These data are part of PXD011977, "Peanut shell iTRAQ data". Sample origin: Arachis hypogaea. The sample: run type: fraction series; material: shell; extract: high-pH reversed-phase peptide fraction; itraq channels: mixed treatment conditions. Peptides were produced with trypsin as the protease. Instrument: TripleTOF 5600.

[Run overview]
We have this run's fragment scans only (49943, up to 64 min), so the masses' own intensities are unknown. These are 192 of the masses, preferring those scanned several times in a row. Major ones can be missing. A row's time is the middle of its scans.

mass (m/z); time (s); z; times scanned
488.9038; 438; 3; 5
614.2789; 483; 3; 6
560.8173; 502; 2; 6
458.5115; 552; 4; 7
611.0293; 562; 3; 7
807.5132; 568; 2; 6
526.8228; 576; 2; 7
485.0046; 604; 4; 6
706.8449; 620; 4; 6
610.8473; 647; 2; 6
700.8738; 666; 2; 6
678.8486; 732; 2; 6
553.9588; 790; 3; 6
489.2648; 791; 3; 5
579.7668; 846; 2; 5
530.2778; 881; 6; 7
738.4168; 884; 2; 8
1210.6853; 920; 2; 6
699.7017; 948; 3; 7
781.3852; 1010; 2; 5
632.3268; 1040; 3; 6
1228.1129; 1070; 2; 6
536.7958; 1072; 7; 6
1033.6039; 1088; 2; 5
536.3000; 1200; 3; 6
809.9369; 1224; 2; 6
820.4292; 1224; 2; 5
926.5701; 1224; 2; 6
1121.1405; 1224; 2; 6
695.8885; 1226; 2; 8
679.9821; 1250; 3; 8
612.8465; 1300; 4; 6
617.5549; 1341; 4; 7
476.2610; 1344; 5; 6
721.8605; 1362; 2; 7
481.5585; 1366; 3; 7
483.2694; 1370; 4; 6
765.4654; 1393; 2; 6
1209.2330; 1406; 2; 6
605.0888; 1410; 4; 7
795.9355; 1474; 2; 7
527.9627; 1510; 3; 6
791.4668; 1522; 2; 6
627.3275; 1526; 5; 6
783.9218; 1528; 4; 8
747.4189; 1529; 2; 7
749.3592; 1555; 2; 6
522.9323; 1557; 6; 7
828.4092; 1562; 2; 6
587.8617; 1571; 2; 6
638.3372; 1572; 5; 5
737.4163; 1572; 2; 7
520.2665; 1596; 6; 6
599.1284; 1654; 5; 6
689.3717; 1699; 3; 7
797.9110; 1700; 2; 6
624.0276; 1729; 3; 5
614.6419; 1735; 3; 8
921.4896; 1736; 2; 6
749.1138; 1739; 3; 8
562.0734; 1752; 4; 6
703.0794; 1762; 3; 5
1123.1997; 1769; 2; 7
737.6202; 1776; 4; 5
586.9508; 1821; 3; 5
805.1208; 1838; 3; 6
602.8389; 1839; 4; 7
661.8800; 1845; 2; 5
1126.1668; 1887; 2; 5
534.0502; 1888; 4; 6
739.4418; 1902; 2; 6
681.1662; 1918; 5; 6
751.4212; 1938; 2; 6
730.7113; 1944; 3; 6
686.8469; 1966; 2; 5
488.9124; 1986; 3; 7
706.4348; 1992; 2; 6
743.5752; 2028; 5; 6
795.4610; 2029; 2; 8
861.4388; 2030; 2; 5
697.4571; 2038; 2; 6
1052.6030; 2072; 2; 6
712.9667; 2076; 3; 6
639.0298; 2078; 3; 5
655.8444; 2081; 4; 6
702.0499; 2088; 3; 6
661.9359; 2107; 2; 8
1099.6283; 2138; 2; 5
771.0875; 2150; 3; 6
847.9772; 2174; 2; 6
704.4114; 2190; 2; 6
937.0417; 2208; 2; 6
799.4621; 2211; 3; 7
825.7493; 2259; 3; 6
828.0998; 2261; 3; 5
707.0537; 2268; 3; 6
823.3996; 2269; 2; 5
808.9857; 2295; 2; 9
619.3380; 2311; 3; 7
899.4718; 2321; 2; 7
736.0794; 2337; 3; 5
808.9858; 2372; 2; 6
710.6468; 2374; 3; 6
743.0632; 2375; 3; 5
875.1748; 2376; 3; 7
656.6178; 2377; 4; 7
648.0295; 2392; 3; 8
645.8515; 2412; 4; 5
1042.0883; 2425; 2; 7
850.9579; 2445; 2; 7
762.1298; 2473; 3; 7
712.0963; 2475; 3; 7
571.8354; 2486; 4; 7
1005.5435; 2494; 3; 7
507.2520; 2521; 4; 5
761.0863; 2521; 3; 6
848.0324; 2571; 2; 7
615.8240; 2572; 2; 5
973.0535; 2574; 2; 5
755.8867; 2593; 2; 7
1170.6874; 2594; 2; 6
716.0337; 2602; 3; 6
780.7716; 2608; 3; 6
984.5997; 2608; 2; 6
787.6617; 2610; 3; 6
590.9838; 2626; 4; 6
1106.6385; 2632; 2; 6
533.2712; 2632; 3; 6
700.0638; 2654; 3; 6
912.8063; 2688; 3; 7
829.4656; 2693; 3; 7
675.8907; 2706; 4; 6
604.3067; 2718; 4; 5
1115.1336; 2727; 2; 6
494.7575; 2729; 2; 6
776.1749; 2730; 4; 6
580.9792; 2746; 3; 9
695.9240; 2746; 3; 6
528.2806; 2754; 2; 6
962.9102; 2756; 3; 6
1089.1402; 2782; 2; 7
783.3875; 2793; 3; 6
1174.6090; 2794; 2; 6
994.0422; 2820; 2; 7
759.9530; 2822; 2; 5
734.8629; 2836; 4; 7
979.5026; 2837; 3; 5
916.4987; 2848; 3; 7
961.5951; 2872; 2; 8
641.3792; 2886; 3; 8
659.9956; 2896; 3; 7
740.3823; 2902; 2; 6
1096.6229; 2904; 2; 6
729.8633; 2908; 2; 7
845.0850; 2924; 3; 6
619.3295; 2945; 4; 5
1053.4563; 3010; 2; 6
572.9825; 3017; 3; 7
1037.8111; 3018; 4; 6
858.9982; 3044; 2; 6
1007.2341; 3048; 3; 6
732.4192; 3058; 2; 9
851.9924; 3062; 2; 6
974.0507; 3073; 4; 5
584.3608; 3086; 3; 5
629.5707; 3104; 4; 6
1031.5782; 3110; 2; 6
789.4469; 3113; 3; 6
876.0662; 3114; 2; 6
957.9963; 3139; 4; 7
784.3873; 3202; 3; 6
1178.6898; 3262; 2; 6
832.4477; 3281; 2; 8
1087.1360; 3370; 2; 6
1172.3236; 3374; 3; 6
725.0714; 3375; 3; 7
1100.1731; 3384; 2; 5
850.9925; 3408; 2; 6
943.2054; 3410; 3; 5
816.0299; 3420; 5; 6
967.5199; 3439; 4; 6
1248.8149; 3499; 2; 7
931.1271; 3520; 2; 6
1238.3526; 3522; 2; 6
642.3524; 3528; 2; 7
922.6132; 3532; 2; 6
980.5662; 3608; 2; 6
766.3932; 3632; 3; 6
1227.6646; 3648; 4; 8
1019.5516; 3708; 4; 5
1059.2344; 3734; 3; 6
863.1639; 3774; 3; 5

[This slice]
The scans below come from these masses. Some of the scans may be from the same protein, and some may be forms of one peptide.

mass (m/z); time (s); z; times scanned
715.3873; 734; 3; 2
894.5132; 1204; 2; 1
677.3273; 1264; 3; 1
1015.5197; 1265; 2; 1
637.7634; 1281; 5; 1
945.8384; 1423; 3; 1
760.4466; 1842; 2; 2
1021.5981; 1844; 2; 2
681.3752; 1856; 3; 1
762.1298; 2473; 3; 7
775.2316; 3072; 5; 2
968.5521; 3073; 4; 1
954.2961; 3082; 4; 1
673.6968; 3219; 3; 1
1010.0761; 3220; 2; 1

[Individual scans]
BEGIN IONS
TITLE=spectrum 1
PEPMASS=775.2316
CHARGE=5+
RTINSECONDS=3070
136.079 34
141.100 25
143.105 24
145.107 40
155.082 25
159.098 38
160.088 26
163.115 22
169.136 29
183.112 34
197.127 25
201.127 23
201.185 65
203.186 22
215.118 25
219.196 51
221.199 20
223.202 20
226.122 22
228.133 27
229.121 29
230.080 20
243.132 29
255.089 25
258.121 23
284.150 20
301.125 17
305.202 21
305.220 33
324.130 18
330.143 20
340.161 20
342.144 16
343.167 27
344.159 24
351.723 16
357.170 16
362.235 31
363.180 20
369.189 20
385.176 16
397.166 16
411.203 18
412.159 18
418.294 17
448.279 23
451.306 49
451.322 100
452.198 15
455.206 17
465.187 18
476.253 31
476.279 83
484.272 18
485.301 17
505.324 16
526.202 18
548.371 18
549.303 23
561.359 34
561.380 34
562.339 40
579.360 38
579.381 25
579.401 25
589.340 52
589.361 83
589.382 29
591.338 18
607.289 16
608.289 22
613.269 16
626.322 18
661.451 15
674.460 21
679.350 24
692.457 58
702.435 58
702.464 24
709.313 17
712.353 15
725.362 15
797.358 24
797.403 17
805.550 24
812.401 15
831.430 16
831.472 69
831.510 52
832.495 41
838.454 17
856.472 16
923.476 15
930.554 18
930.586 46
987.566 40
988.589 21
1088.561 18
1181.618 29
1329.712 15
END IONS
Candidates, best first:
1. [+304.2054]-GNILEVGPQNASQVTLSSPVLNEGDLELLQK[+304.2054] picked at isotope +1 (possible)
2. [+304.2054]-GNILEVGPQNASQVTLSSPVLN[+0.9840]EGDLELLQK[+304.2054] (unlikely)
3. [+304.2054]-GNILEVGPQN[+0.9840]ASQVTLSSPVLNEGDLELLQK[+304.2054] (unlikely)
Explained peaks, assuming the first: 451.32: y1, 589.36: b3, 476.28: b2, 831.47: b5, 702.44: b4, 692.46: y3, 987.57: b7, 562.34: y2-NH3, 561.36: a3, 362.24: b1, 579.38: y2, 805.55: y4, 448.28: a2, 340.16: int PQN, 930.55: b6

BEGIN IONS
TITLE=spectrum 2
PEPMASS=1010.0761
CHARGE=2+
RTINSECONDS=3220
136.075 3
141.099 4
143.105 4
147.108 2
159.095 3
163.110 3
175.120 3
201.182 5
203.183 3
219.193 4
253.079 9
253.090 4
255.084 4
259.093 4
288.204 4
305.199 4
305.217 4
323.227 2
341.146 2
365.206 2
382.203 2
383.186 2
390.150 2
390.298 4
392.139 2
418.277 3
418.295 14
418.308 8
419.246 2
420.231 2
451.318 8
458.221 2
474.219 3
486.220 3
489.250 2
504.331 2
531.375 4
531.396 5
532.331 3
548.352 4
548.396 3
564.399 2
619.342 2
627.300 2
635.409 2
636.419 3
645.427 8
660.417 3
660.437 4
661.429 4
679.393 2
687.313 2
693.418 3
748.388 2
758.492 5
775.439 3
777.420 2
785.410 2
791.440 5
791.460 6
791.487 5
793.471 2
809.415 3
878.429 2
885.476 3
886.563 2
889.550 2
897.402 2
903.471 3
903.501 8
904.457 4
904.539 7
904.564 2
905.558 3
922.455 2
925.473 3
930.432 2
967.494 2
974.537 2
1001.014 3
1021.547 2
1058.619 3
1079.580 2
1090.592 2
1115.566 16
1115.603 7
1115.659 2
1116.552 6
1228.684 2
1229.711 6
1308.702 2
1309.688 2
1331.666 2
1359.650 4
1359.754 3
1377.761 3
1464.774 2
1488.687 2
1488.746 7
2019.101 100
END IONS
Candidates, best first:
1. [+304.2054]-ILEMIPDQSIASELR (confident)
Explained peaks: 2019.10: precursor, 1115.57: y10, 418.30: b1, 903.50: y8, 1488.75: y13, 904.54: b5, 791.46: b4, 288.20: y2, 531.38: b2, 390.30: a1, 775.44: y7, 885.48: y8-H2O, 175.12: y1, 660.42: b3

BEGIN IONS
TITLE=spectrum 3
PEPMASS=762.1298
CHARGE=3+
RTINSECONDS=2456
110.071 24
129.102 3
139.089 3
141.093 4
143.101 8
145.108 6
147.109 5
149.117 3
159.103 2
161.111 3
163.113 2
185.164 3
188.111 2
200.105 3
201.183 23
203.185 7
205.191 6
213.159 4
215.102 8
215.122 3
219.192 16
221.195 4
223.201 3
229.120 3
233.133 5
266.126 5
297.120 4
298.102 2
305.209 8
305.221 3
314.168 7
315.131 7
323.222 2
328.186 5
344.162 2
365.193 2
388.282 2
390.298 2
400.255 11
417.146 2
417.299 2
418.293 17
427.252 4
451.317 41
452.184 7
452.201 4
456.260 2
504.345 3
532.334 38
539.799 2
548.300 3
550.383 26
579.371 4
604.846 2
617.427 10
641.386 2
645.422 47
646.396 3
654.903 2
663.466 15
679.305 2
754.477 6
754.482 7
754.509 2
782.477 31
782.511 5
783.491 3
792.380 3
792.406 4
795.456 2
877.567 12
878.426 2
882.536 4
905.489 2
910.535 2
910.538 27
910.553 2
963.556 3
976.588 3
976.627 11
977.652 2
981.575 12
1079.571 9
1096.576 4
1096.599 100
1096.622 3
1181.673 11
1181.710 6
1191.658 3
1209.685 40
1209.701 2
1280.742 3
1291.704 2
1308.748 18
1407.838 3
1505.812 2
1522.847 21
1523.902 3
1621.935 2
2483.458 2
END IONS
Candidates, best first:
1. [+304.2054]-INLHQADLVVDVLVK[+304.2054] (confident)
Explained peaks: 1096.60: b7, 645.42: b3, 451.32: y1, 1209.69: b8, 532.33: b2, 782.48: b4, 910.54: b5, 550.38: y2, 110.07: imm. H, 1522.85: b11, 1308.75: b9, 418.29: b1, 663.47: y3, 877.57: y5, 981.58: b6, 976.63: y6, 617.43: a3, 1079.57: b7-NH3, 305.21: tag ion, 215.10: int VD, 315.13: int QAD, 452.18: int HQAD, 754.48: a4, 314.17: int VVD, 266.13: int HQ, 328.19: int DLV, 427.25: int DLVV, 213.16: int LV, 963.56: b6-H2O, 504.35: a2, 185.16: int LV-CO, 1407.84: b10, 1191.66: b8-H2O, 539.80: b7-H2O(2+), 1621.94: b12, 1505.81: b11-NH3, 390.30: a1, 365.19: int NLH

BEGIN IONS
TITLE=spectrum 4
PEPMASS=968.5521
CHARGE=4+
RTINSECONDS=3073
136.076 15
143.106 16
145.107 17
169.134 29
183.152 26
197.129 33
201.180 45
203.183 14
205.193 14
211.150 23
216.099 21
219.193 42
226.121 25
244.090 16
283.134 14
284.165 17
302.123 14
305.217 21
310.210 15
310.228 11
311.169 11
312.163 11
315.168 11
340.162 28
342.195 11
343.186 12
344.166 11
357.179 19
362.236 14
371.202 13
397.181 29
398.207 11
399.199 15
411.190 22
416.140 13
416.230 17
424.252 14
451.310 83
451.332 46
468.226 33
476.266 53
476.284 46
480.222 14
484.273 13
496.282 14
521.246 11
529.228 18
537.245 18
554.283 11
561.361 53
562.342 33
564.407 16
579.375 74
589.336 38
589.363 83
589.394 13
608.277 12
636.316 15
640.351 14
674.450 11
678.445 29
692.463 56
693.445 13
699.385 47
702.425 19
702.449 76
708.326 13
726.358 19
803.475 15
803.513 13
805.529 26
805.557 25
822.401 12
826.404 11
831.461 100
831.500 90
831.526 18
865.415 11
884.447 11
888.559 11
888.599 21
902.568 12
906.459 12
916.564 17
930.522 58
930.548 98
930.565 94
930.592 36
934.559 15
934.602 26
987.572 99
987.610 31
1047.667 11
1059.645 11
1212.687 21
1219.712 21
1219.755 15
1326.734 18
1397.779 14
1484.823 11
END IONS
Candidates, best first:
1. [+304.2054]-GNILEVGPQNASQVTLSSPVLNEGDLELLQK[+304.2054] (confident)
Explained peaks: 987.57: b7, 930.55: b6, 831.50: b5, 589.36: b3, 451.31: y1, 702.45: b4, 579.38: y2, 692.46: y3, 561.36: a3, 476.28: b2, 562.34: y2-NH3, 397.18: int GPQN, 340.16: int PQN, 934.60: y5, 805.56: y4, 1219.71: y8, 1212.69: b9, 357.18: int LNE, 1326.73: b10, 916.56: y5-H2O, 362.24: b1, 1397.78: b11, 416.14: int NEGD, 902.57: a6, 1047.67: y6, 674.45: y3-H2O, 315.17: int SQV, 1484.82: b12

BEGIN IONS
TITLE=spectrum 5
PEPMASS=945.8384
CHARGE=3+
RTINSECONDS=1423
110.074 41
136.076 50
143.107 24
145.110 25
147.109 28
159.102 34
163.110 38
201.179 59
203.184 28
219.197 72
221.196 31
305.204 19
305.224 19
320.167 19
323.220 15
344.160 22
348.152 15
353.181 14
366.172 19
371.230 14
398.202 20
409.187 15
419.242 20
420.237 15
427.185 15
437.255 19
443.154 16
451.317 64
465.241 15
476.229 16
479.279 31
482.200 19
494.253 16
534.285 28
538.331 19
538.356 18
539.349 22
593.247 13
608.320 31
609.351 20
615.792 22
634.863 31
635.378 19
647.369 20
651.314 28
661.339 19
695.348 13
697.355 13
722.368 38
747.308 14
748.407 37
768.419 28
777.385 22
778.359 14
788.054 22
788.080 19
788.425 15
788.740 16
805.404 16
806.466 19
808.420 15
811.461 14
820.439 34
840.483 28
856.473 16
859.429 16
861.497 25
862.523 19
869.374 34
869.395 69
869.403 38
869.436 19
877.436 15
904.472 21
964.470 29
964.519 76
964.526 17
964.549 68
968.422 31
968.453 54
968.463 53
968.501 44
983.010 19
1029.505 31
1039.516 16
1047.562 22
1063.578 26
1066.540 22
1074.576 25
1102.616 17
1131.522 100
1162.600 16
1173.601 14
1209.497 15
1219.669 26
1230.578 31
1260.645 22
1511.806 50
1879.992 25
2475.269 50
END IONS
Candidates, best first:
1. [+304.2054]-TSDNM[+15.9949]VYVASEVGVVPVDDSK[+304.2054] (confident)
Explained peaks: 1131.52: b7, 869.40: b5, 451.32: y1, 968.46: b6, 136.08: imm. Y, 722.37: b4, 608.32: b3, 1230.58: b8, 1219.67: y9, 1063.58: y7, 635.38: y3-H2O, 538.36: y2, 964.53: y6

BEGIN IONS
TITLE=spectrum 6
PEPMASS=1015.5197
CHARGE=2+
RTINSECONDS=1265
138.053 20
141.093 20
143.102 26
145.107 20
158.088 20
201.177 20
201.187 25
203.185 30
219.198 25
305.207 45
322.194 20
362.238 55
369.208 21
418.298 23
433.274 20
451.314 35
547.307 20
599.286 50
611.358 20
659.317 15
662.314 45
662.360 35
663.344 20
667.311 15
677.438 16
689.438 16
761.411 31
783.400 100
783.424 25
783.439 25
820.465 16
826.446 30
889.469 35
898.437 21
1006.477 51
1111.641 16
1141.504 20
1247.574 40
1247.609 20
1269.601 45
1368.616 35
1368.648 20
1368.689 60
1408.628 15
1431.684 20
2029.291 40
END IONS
Candidates, best first:
1. [+304.2054]-GANDVQENDAIFNYR (confident)
Explained peaks: 362.24: b1, 1006.48: precursor-H2O(2+), 599.29: y4, 1269.60: y10, 1247.57: b9, 889.47: b6, 761.41: b5, 783.42: y6, 898.44: y7, 433.27: b2, 1368.65: y11, 1431.68: b11, 547.31: b3

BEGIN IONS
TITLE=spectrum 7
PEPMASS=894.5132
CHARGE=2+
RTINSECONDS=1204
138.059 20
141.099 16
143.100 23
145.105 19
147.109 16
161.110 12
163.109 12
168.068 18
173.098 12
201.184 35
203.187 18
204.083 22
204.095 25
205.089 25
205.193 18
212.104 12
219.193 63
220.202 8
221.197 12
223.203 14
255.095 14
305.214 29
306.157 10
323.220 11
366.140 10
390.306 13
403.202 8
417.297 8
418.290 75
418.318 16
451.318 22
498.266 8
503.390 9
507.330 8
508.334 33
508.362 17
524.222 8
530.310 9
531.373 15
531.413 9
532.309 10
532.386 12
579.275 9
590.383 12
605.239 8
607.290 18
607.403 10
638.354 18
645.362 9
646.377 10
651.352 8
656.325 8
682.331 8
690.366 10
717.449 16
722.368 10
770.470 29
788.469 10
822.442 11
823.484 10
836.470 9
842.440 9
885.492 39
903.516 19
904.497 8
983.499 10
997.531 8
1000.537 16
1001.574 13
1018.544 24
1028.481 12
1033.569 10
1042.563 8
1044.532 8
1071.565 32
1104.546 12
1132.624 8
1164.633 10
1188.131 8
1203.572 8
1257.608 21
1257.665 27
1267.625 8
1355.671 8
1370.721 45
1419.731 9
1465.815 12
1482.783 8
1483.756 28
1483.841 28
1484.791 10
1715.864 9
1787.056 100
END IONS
Candidates, best first:
1. [+304.2054]-LIGEAN[+0.9840]DYVGK[+304.2054] (probable)
Explained peaks: 418.29: b1, 1370.72: y10, 885.49: y5, 508.33: y2, 1071.57: y7, 770.47: y4, 305.21: tag ion, 1018.54: b7, 451.32: y1, 1257.61: y9, 903.52: b6, 1000.54: y6, 717.45: b4, 531.37: b2, 390.31: a1, 590.38: y3-NH3, 607.40: y3, 983.50: y6-NH3, 788.47: b5, 503.39: a2

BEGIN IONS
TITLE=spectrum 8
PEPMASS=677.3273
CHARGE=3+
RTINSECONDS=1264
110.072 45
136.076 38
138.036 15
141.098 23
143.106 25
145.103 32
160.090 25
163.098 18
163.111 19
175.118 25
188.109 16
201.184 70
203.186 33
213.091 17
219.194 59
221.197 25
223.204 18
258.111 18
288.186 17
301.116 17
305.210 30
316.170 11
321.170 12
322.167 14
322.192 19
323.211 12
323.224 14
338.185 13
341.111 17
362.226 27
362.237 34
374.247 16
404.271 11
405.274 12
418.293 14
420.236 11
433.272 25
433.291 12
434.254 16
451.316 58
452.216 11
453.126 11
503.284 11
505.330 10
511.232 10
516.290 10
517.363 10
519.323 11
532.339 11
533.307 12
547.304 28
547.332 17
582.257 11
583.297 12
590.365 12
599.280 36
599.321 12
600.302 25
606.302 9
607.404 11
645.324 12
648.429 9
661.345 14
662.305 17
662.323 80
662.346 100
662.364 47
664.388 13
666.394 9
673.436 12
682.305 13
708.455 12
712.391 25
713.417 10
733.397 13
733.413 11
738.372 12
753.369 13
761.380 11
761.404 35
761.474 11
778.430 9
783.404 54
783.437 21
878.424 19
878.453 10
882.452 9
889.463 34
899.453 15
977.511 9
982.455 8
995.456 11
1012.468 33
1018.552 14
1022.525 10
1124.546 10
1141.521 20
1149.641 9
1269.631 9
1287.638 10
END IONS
The same neutral mass as scan 6, in a different charge state and at about the same time. The peaks in common include that scan's b1, b2, b3, b5, b6 and y4.
Candidates, best first:
1. [+304.2054]-GANDVQENDAIFNYR (confident)
Explained peaks: 662.35: b4, 783.40: y6, 136.08: imm. Y, 599.28: y4, 761.40: b5, 889.46: b6, 362.24: b1, 1012.47: y8, 305.21: tag ion, 547.30: b3, 712.39: y5, 433.27: b2, 175.12: y1, 1141.52: y9, 338.19: y2, 645.32: b4-NH3, 405.27: a2, 519.32: a3, 995.46: y8-NH3, 452.22: y3, 582.26: y4-NH3, 733.41: a5

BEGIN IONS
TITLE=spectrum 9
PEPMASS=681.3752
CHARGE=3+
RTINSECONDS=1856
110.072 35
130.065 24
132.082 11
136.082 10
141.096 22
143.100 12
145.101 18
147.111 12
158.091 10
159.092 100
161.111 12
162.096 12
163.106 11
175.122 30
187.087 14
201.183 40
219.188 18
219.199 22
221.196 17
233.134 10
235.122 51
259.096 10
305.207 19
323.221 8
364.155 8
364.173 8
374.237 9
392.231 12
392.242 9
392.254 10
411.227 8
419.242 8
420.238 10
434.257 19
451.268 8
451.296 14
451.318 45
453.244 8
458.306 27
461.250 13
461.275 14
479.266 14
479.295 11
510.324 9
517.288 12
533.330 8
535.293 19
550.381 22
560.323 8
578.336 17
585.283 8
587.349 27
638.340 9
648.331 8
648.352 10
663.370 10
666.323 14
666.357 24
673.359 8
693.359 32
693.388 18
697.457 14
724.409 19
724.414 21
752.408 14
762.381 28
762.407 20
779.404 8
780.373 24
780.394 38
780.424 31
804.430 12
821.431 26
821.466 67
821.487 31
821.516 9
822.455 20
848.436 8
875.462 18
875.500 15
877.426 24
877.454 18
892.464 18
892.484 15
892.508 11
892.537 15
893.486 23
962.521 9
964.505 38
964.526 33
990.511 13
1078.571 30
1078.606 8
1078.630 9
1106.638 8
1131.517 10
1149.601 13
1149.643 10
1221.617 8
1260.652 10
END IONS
Candidates, best first:
1. [+304.2054]-ETMPNIQQVFVK[+304.2054] (probable)
Explained peaks: 451.32: y1, 877.43: b5, 666.36: b3, 550.38: y2, 535.29: b2, 434.26: b1, 697.46: y3, 990.51: b6, 517.29: b2-H2O, 638.34: a3, 962.52: a6, 648.33: b3-H2O
Apparently also in the isolation window: [+304.2054]-SSVNSIAWAPHELGLR, 3+, precursor 681.04. Ions: 458.31: y4, 587.35: y5, 724.41: y6, 1078.57: y9

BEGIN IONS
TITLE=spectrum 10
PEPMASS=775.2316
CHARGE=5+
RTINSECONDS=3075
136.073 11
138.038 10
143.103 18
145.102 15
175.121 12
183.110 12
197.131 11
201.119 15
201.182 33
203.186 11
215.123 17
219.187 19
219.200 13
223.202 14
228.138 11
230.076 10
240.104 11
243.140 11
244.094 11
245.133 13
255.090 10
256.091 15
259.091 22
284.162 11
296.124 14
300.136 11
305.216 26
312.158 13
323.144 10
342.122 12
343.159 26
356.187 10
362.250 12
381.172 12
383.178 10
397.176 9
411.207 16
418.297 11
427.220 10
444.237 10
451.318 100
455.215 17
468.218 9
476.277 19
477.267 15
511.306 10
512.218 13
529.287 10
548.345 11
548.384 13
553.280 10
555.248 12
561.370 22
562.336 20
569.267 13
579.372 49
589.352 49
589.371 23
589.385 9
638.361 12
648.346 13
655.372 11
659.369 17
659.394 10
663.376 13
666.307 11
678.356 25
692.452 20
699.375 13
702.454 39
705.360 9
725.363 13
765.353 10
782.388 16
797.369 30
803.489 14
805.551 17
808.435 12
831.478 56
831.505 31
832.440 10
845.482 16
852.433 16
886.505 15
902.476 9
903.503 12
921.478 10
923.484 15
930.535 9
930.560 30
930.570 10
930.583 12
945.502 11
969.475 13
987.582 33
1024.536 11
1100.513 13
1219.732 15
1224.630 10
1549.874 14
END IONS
Candidates, best first:
1. [+304.2054]-GNILEVGPQNASQVTLSSPVLNEGDLELLQK[+304.2054] picked at isotope +1 (possible)
2. [+304.2054]-GNILEVGPQN[+0.9840]ASQVTLSSPVLNEGDLELLQK[+304.2054] (unlikely)
Explained peaks, assuming the first: 451.32: y1, 831.48: b5, 579.37: y2, 589.35: b3, 702.45: b4, 987.58: b7, 930.56: b6, 561.37: a3, 692.45: y3, 476.28: b2, 805.55: y4, 1219.73: y8, 886.51: y13(2+), 803.49: a5, 284.16: int SPV

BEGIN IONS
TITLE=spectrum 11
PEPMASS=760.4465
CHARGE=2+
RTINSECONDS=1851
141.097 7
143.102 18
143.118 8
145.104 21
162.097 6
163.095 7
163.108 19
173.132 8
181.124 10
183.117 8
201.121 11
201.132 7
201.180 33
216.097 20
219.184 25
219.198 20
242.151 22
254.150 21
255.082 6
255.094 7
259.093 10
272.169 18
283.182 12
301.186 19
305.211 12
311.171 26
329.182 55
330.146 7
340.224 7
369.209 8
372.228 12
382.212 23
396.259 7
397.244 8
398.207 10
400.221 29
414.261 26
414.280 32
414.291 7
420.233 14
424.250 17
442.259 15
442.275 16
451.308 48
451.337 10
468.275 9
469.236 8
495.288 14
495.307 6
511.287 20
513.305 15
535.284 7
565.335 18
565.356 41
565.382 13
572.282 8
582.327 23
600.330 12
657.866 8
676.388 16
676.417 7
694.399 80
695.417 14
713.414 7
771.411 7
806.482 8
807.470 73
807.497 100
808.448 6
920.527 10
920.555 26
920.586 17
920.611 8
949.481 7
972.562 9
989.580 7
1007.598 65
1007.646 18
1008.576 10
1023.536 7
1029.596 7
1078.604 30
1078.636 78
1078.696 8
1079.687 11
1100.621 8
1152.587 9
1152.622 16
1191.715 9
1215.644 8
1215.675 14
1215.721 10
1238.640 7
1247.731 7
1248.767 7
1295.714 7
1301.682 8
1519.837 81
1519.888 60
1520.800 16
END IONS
Candidates, best first:
1. LSAGIASILENK[+304.2054] (confident)
Explained peaks: 807.50: y4, 694.40: y3, 1078.64: y7, 1007.60: y6, 1519.89: precursor, 329.18: b4, 451.31: y1, 565.36: y2, 311.17: b4-H2O, 582.33: b7-H2O, 254.15: b3-H2O, 216.10: int SAG, 301.19: a4, 920.59: y5, 424.25: b5-H2O, 676.39: y3-H2O, 442.26: b5, 513.31: b6, 495.29: b6-H2O, 695.42: b8-H2O, 600.33: b7, 305.21: tag ion, 201.12: b2, 1191.72: y8, 173.13: a2, 713.41: b8, 1248.77: y9, 989.58: y6-H2O, 495.31: y6-H2O(2+)

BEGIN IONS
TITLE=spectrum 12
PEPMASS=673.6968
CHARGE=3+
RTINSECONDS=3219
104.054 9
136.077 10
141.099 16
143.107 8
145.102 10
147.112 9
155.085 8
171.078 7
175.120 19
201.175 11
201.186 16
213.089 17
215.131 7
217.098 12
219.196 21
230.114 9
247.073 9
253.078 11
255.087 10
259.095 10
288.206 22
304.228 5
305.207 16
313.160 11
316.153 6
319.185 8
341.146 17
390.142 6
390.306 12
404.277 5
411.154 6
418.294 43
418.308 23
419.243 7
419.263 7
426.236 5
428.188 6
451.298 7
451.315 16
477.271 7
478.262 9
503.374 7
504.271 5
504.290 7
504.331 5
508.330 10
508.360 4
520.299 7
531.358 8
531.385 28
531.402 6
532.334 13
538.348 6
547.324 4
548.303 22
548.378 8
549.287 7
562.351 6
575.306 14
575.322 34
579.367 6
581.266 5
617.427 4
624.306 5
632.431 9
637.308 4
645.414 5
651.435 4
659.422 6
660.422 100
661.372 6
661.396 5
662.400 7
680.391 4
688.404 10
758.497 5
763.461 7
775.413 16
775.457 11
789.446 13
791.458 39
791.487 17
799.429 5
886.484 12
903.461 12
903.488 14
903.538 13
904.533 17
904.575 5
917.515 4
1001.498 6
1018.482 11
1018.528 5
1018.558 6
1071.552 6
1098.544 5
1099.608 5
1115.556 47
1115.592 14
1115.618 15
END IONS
The same neutral mass as scan 2, at another charge and at about the same time. The peaks in common include that scan's b2, b3, b4, b5, y1, y2, y8 and y10.
Candidates, best first:
1. [+304.2054]-ILEMIPDQSIASELR (confident)
Explained peaks: 660.42: b3, 1115.56: y10, 418.29: b1, 791.46: b4, 575.32: y5, 531.39: b2, 288.21: y2, 175.12: y1, 341.15: int PDQ, 904.53: b5, 903.49: y8, 390.31: a1, 688.40: y6, 632.43: a3, 104.05: imm. M, 549.29: y10-H2O(2+), 1001.50: y9-NH3, 504.27: y4, 1098.54: y10-NH3, 1018.53: y9

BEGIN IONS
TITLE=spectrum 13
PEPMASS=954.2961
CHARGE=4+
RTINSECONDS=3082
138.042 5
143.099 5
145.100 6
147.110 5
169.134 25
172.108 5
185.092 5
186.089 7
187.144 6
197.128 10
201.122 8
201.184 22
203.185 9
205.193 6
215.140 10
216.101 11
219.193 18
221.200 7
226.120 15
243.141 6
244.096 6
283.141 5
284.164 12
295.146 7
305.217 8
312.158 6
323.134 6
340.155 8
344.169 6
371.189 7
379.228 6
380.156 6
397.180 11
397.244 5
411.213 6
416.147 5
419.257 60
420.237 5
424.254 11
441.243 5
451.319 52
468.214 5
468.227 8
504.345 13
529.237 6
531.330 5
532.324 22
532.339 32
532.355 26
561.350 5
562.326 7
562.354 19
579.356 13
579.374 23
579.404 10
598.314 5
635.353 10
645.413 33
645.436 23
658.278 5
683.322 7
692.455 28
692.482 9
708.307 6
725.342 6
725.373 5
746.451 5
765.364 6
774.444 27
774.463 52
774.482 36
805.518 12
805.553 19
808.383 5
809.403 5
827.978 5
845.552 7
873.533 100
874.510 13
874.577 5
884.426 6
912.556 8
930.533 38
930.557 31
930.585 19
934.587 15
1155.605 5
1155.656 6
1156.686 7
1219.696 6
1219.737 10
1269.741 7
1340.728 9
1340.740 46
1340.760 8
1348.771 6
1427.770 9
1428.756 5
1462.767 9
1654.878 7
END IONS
Compared with scan 4, this peptide measures about 57.02 Da lighter. Recurring here: scan 4's y1, y2, y3, y4, y5 and y8. Shifted by that mass: scan 4's b2 to 419.26 (b1 here), b3 to 532.34 (b2 here), b4 to 645.41 (b3 here), b5 to 774.46 (b4 here), b6 to 873.53 (b5 here).
Candidates, best first:
1. [+304.2054]-NILEVGPQNASQVTLSSPVLNEGDLELLQK[+304.2054] (confident)
Explained peaks: 873.53: b5, 419.26: b1, 774.46: b4, 451.32: y1, 1340.74: b10, 645.41: b3, 532.34: b2, 930.56: b6, 692.46: y3, 169.13: int PV-CO, 579.37: y2, 562.35: y2-NH3, 805.55: y4, 226.12: int PQ, 934.59: y5, 504.35: a2, 424.25: int PVLN, 397.18: int GPQN, 197.13: int PV, 215.14: int TL, 1219.74: y8, 1462.77: y25-NH3(2+), 1427.77: b11, 912.56: b6-H2O, 201.12: int VT, 371.19: int SSPV, 186.09: int NA, 1654.88: b13, 187.14: int TL-CO, 1155.66: b8, 1348.77: y9, 185.09: int SP, 283.14: int GPQ, 397.24: int SPVL

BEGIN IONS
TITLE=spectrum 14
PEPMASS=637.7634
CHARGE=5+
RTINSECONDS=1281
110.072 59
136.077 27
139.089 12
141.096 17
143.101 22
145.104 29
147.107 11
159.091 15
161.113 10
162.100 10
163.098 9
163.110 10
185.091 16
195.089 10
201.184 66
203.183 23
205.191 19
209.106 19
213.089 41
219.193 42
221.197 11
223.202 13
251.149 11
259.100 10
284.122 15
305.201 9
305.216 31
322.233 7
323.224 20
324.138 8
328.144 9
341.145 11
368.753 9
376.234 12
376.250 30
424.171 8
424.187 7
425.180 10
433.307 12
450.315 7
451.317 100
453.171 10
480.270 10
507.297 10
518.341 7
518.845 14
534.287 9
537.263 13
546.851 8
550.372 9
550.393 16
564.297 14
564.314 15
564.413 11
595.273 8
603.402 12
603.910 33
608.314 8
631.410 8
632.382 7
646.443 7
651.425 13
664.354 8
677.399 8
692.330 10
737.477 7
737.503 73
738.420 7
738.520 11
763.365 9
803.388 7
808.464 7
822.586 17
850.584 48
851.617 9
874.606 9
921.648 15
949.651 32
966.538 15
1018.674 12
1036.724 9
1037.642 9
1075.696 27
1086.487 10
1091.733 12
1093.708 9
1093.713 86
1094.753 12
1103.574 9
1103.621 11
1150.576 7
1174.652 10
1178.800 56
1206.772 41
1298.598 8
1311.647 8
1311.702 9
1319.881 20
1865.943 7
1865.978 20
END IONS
Candidates, best first:
1. [+304.2054]-K[+304.2054]LVSGLIPDAGTIHAHGEETVK[+304.2054] (confident)
Explained peaks: 451.32: y1, 1093.71: b5, 737.50: b1, 110.07: imm. H, 850.58: b2, 603.91: b6(2+), 949.65: b3, 1075.70: b5-H2O, 1319.88: b7, 1865.98: y15, 550.39: y2, 966.54: y6, 284.12: int PDA, 518.85: b4(2+), 651.43: y3, 1018.67: b4-H2O, 433.31: y1-H2O, 341.15: int PDAG, 1103.62: y7, 1174.65: y8, 453.17: int HGEE, 1311.70: y9

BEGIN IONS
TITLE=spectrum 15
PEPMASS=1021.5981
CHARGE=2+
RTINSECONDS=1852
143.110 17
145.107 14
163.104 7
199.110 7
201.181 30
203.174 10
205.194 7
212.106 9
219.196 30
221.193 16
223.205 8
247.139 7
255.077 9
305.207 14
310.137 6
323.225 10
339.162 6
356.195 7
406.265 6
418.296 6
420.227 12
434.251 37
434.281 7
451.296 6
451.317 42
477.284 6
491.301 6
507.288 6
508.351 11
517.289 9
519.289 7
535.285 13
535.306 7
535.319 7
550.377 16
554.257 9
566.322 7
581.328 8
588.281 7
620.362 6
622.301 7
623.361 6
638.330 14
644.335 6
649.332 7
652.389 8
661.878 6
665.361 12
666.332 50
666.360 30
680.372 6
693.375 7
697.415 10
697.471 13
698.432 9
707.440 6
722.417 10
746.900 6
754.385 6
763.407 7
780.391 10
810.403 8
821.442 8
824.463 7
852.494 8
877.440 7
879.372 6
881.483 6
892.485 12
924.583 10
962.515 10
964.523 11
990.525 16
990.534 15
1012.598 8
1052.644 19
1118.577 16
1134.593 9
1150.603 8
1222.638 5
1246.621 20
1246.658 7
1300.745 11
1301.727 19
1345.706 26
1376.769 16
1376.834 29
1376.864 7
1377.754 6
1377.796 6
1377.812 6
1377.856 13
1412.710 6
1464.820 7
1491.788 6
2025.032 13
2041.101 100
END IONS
Same neutral mass as scan 9, at another charge and at about the same time. The peaks in common include scan 9's b1, b2, b5, b6, y1 and y2.
Candidates, best first:
1. [+304.2054]-ETMPNIQQVFVK[+304.2054] (confident)
Explained peaks: 666.33: b3, 451.32: y1, 434.25: b1, 1376.83: y9, 1345.71: b9, 1052.64: y6, 990.53: b6, 1118.58: b7, 550.38: y2, 924.58: y5, 517.29: b2-H2O, 763.41: b4, 356.20: int NIQ, 535.31: b2, 1246.66: b8, 877.44: b5, 406.27: a1, 680.37: int PNIQQV

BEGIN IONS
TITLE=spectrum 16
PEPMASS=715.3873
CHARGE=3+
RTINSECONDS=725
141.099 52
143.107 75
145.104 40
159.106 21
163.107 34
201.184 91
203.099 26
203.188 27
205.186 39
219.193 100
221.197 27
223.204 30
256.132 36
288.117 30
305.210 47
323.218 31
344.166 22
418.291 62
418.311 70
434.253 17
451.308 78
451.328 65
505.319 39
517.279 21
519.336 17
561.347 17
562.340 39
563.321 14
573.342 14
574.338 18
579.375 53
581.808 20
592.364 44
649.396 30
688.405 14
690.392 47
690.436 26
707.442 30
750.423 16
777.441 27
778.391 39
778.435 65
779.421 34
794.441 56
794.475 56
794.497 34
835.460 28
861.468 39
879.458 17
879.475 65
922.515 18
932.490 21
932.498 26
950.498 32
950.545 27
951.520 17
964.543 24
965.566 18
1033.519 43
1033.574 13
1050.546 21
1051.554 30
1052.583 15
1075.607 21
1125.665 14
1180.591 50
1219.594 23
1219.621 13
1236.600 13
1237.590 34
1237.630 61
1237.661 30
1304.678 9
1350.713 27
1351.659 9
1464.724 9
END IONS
Candidates, best first:
1. [+304.2054]-ISSGETATEGISQQK[+304.2054] (confident)
Explained peaks: 879.48: b6, 778.44: b5, 418.29: b1, 1237.63: b10, 794.48: y4, 579.38: y2, 1180.59: b9, 592.36: b3, 861.47: b6-H2O, 562.34: y2-NH3, 950.50: b7, 1051.55: b8, 707.44: y3, 1350.71: b11, 777.44: y4-NH3, 932.50: b7-H2O, 1075.61: y7-H2O, 922.52: a7, 1219.62: b10-H2O

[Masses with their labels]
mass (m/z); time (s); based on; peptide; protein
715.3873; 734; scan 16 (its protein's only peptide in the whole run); [+304.2054]-ISSGETATEGISQQK[+304.2054]; Protein FATTY ACID EXPORT 1 (A0A444XJC9) (rests on one peptide)
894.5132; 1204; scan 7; [+304.2054]-LIGEAN[+0.9840]DYVGK[+304.2054]; glutamate synthase (ferredoxin) (A0A445CLY7)
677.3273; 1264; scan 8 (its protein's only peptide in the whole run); [+304.2054]-GANDVQENDAIFNYR; ATP-grasp domain-containing protein (A0A444ZKC8) (rests on one peptide)
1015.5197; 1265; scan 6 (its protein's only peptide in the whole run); [+304.2054]-GANDVQENDAIFNYR; ATP-grasp domain-containing protein (A0A444ZKC8) (rests on one peptide)
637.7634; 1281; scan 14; [+304.2054]-K[+304.2054]LVSGLIPDAGTIHAHGEETVK[+304.2054]; Water stress and hypersensitive response domain-containing protein (A0A445C427)
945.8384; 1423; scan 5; [+304.2054]-TSDNM[+15.9949]VYVASEVGVVPVDDSK[+304.2054]; glutamate synthase (ferredoxin) (A0A445CLY7)
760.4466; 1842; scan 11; LSAGIASILENK[+304.2054]; Macrophage migration inhibitory factor (A0A445AL00)
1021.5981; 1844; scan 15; [+304.2054]-ETMPNIQQVFVK[+304.2054]; glutamate synthase (ferredoxin) (A0A445CLY7)
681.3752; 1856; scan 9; [+304.2054]-ETMPNIQQVFVK[+304.2054]; glutamate synthase (ferredoxin) (A0A445CLY7)
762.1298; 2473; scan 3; [+304.2054]-INLHQADLVVDVLVK[+304.2054]; Water stress and hypersensitive response domain-containing protein (A0A445C427)
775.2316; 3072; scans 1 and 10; [+304.2054]-GNILEVGPQNASQVTLSSPVLNEGDLELLQK[+304.2054] picked at isotope +1 (uncertain); glutamate synthase (ferredoxin) (A0A445CLY7)
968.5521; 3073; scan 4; [+304.2054]-GNILEVGPQNASQVTLSSPVLNEGDLELLQK[+304.2054]; glutamate synthase (ferredoxin) (A0A445CLY7)
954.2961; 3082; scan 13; [+304.2054]-NILEVGPQNASQVTLSSPVLNEGDLELLQK[+304.2054]; glutamate synthase (ferredoxin) (A0A445CLY7)
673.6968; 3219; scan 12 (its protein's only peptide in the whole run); [+304.2054]-ILEMIPDQSIASELR; DNA primase (A0A444Y7A5) (rests on one peptide)
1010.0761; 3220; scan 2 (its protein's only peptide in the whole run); [+304.2054]-ILEMIPDQSIASELR; DNA primase (A0A444Y7A5) (rests on one peptide)

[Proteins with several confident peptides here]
- Scans 1, 4, 5, 7, 9, 13 and 15: 5 peptides of glutamate synthase (ferredoxin) (Ahy_A06g026891, A0A445CLY7). These scans cover residues 231-242, 470-490, 638-668 and 1428-1438 of its 1627 residues. Scan 10 may belong here too.
- Scans 3 and 14: 2 peptides of Water stress and hypersensitive response domain-containing protein (Ahy_A07g031510, A0A445C427). These scans cover residues 68-82 and 104-125 of its 324 residues.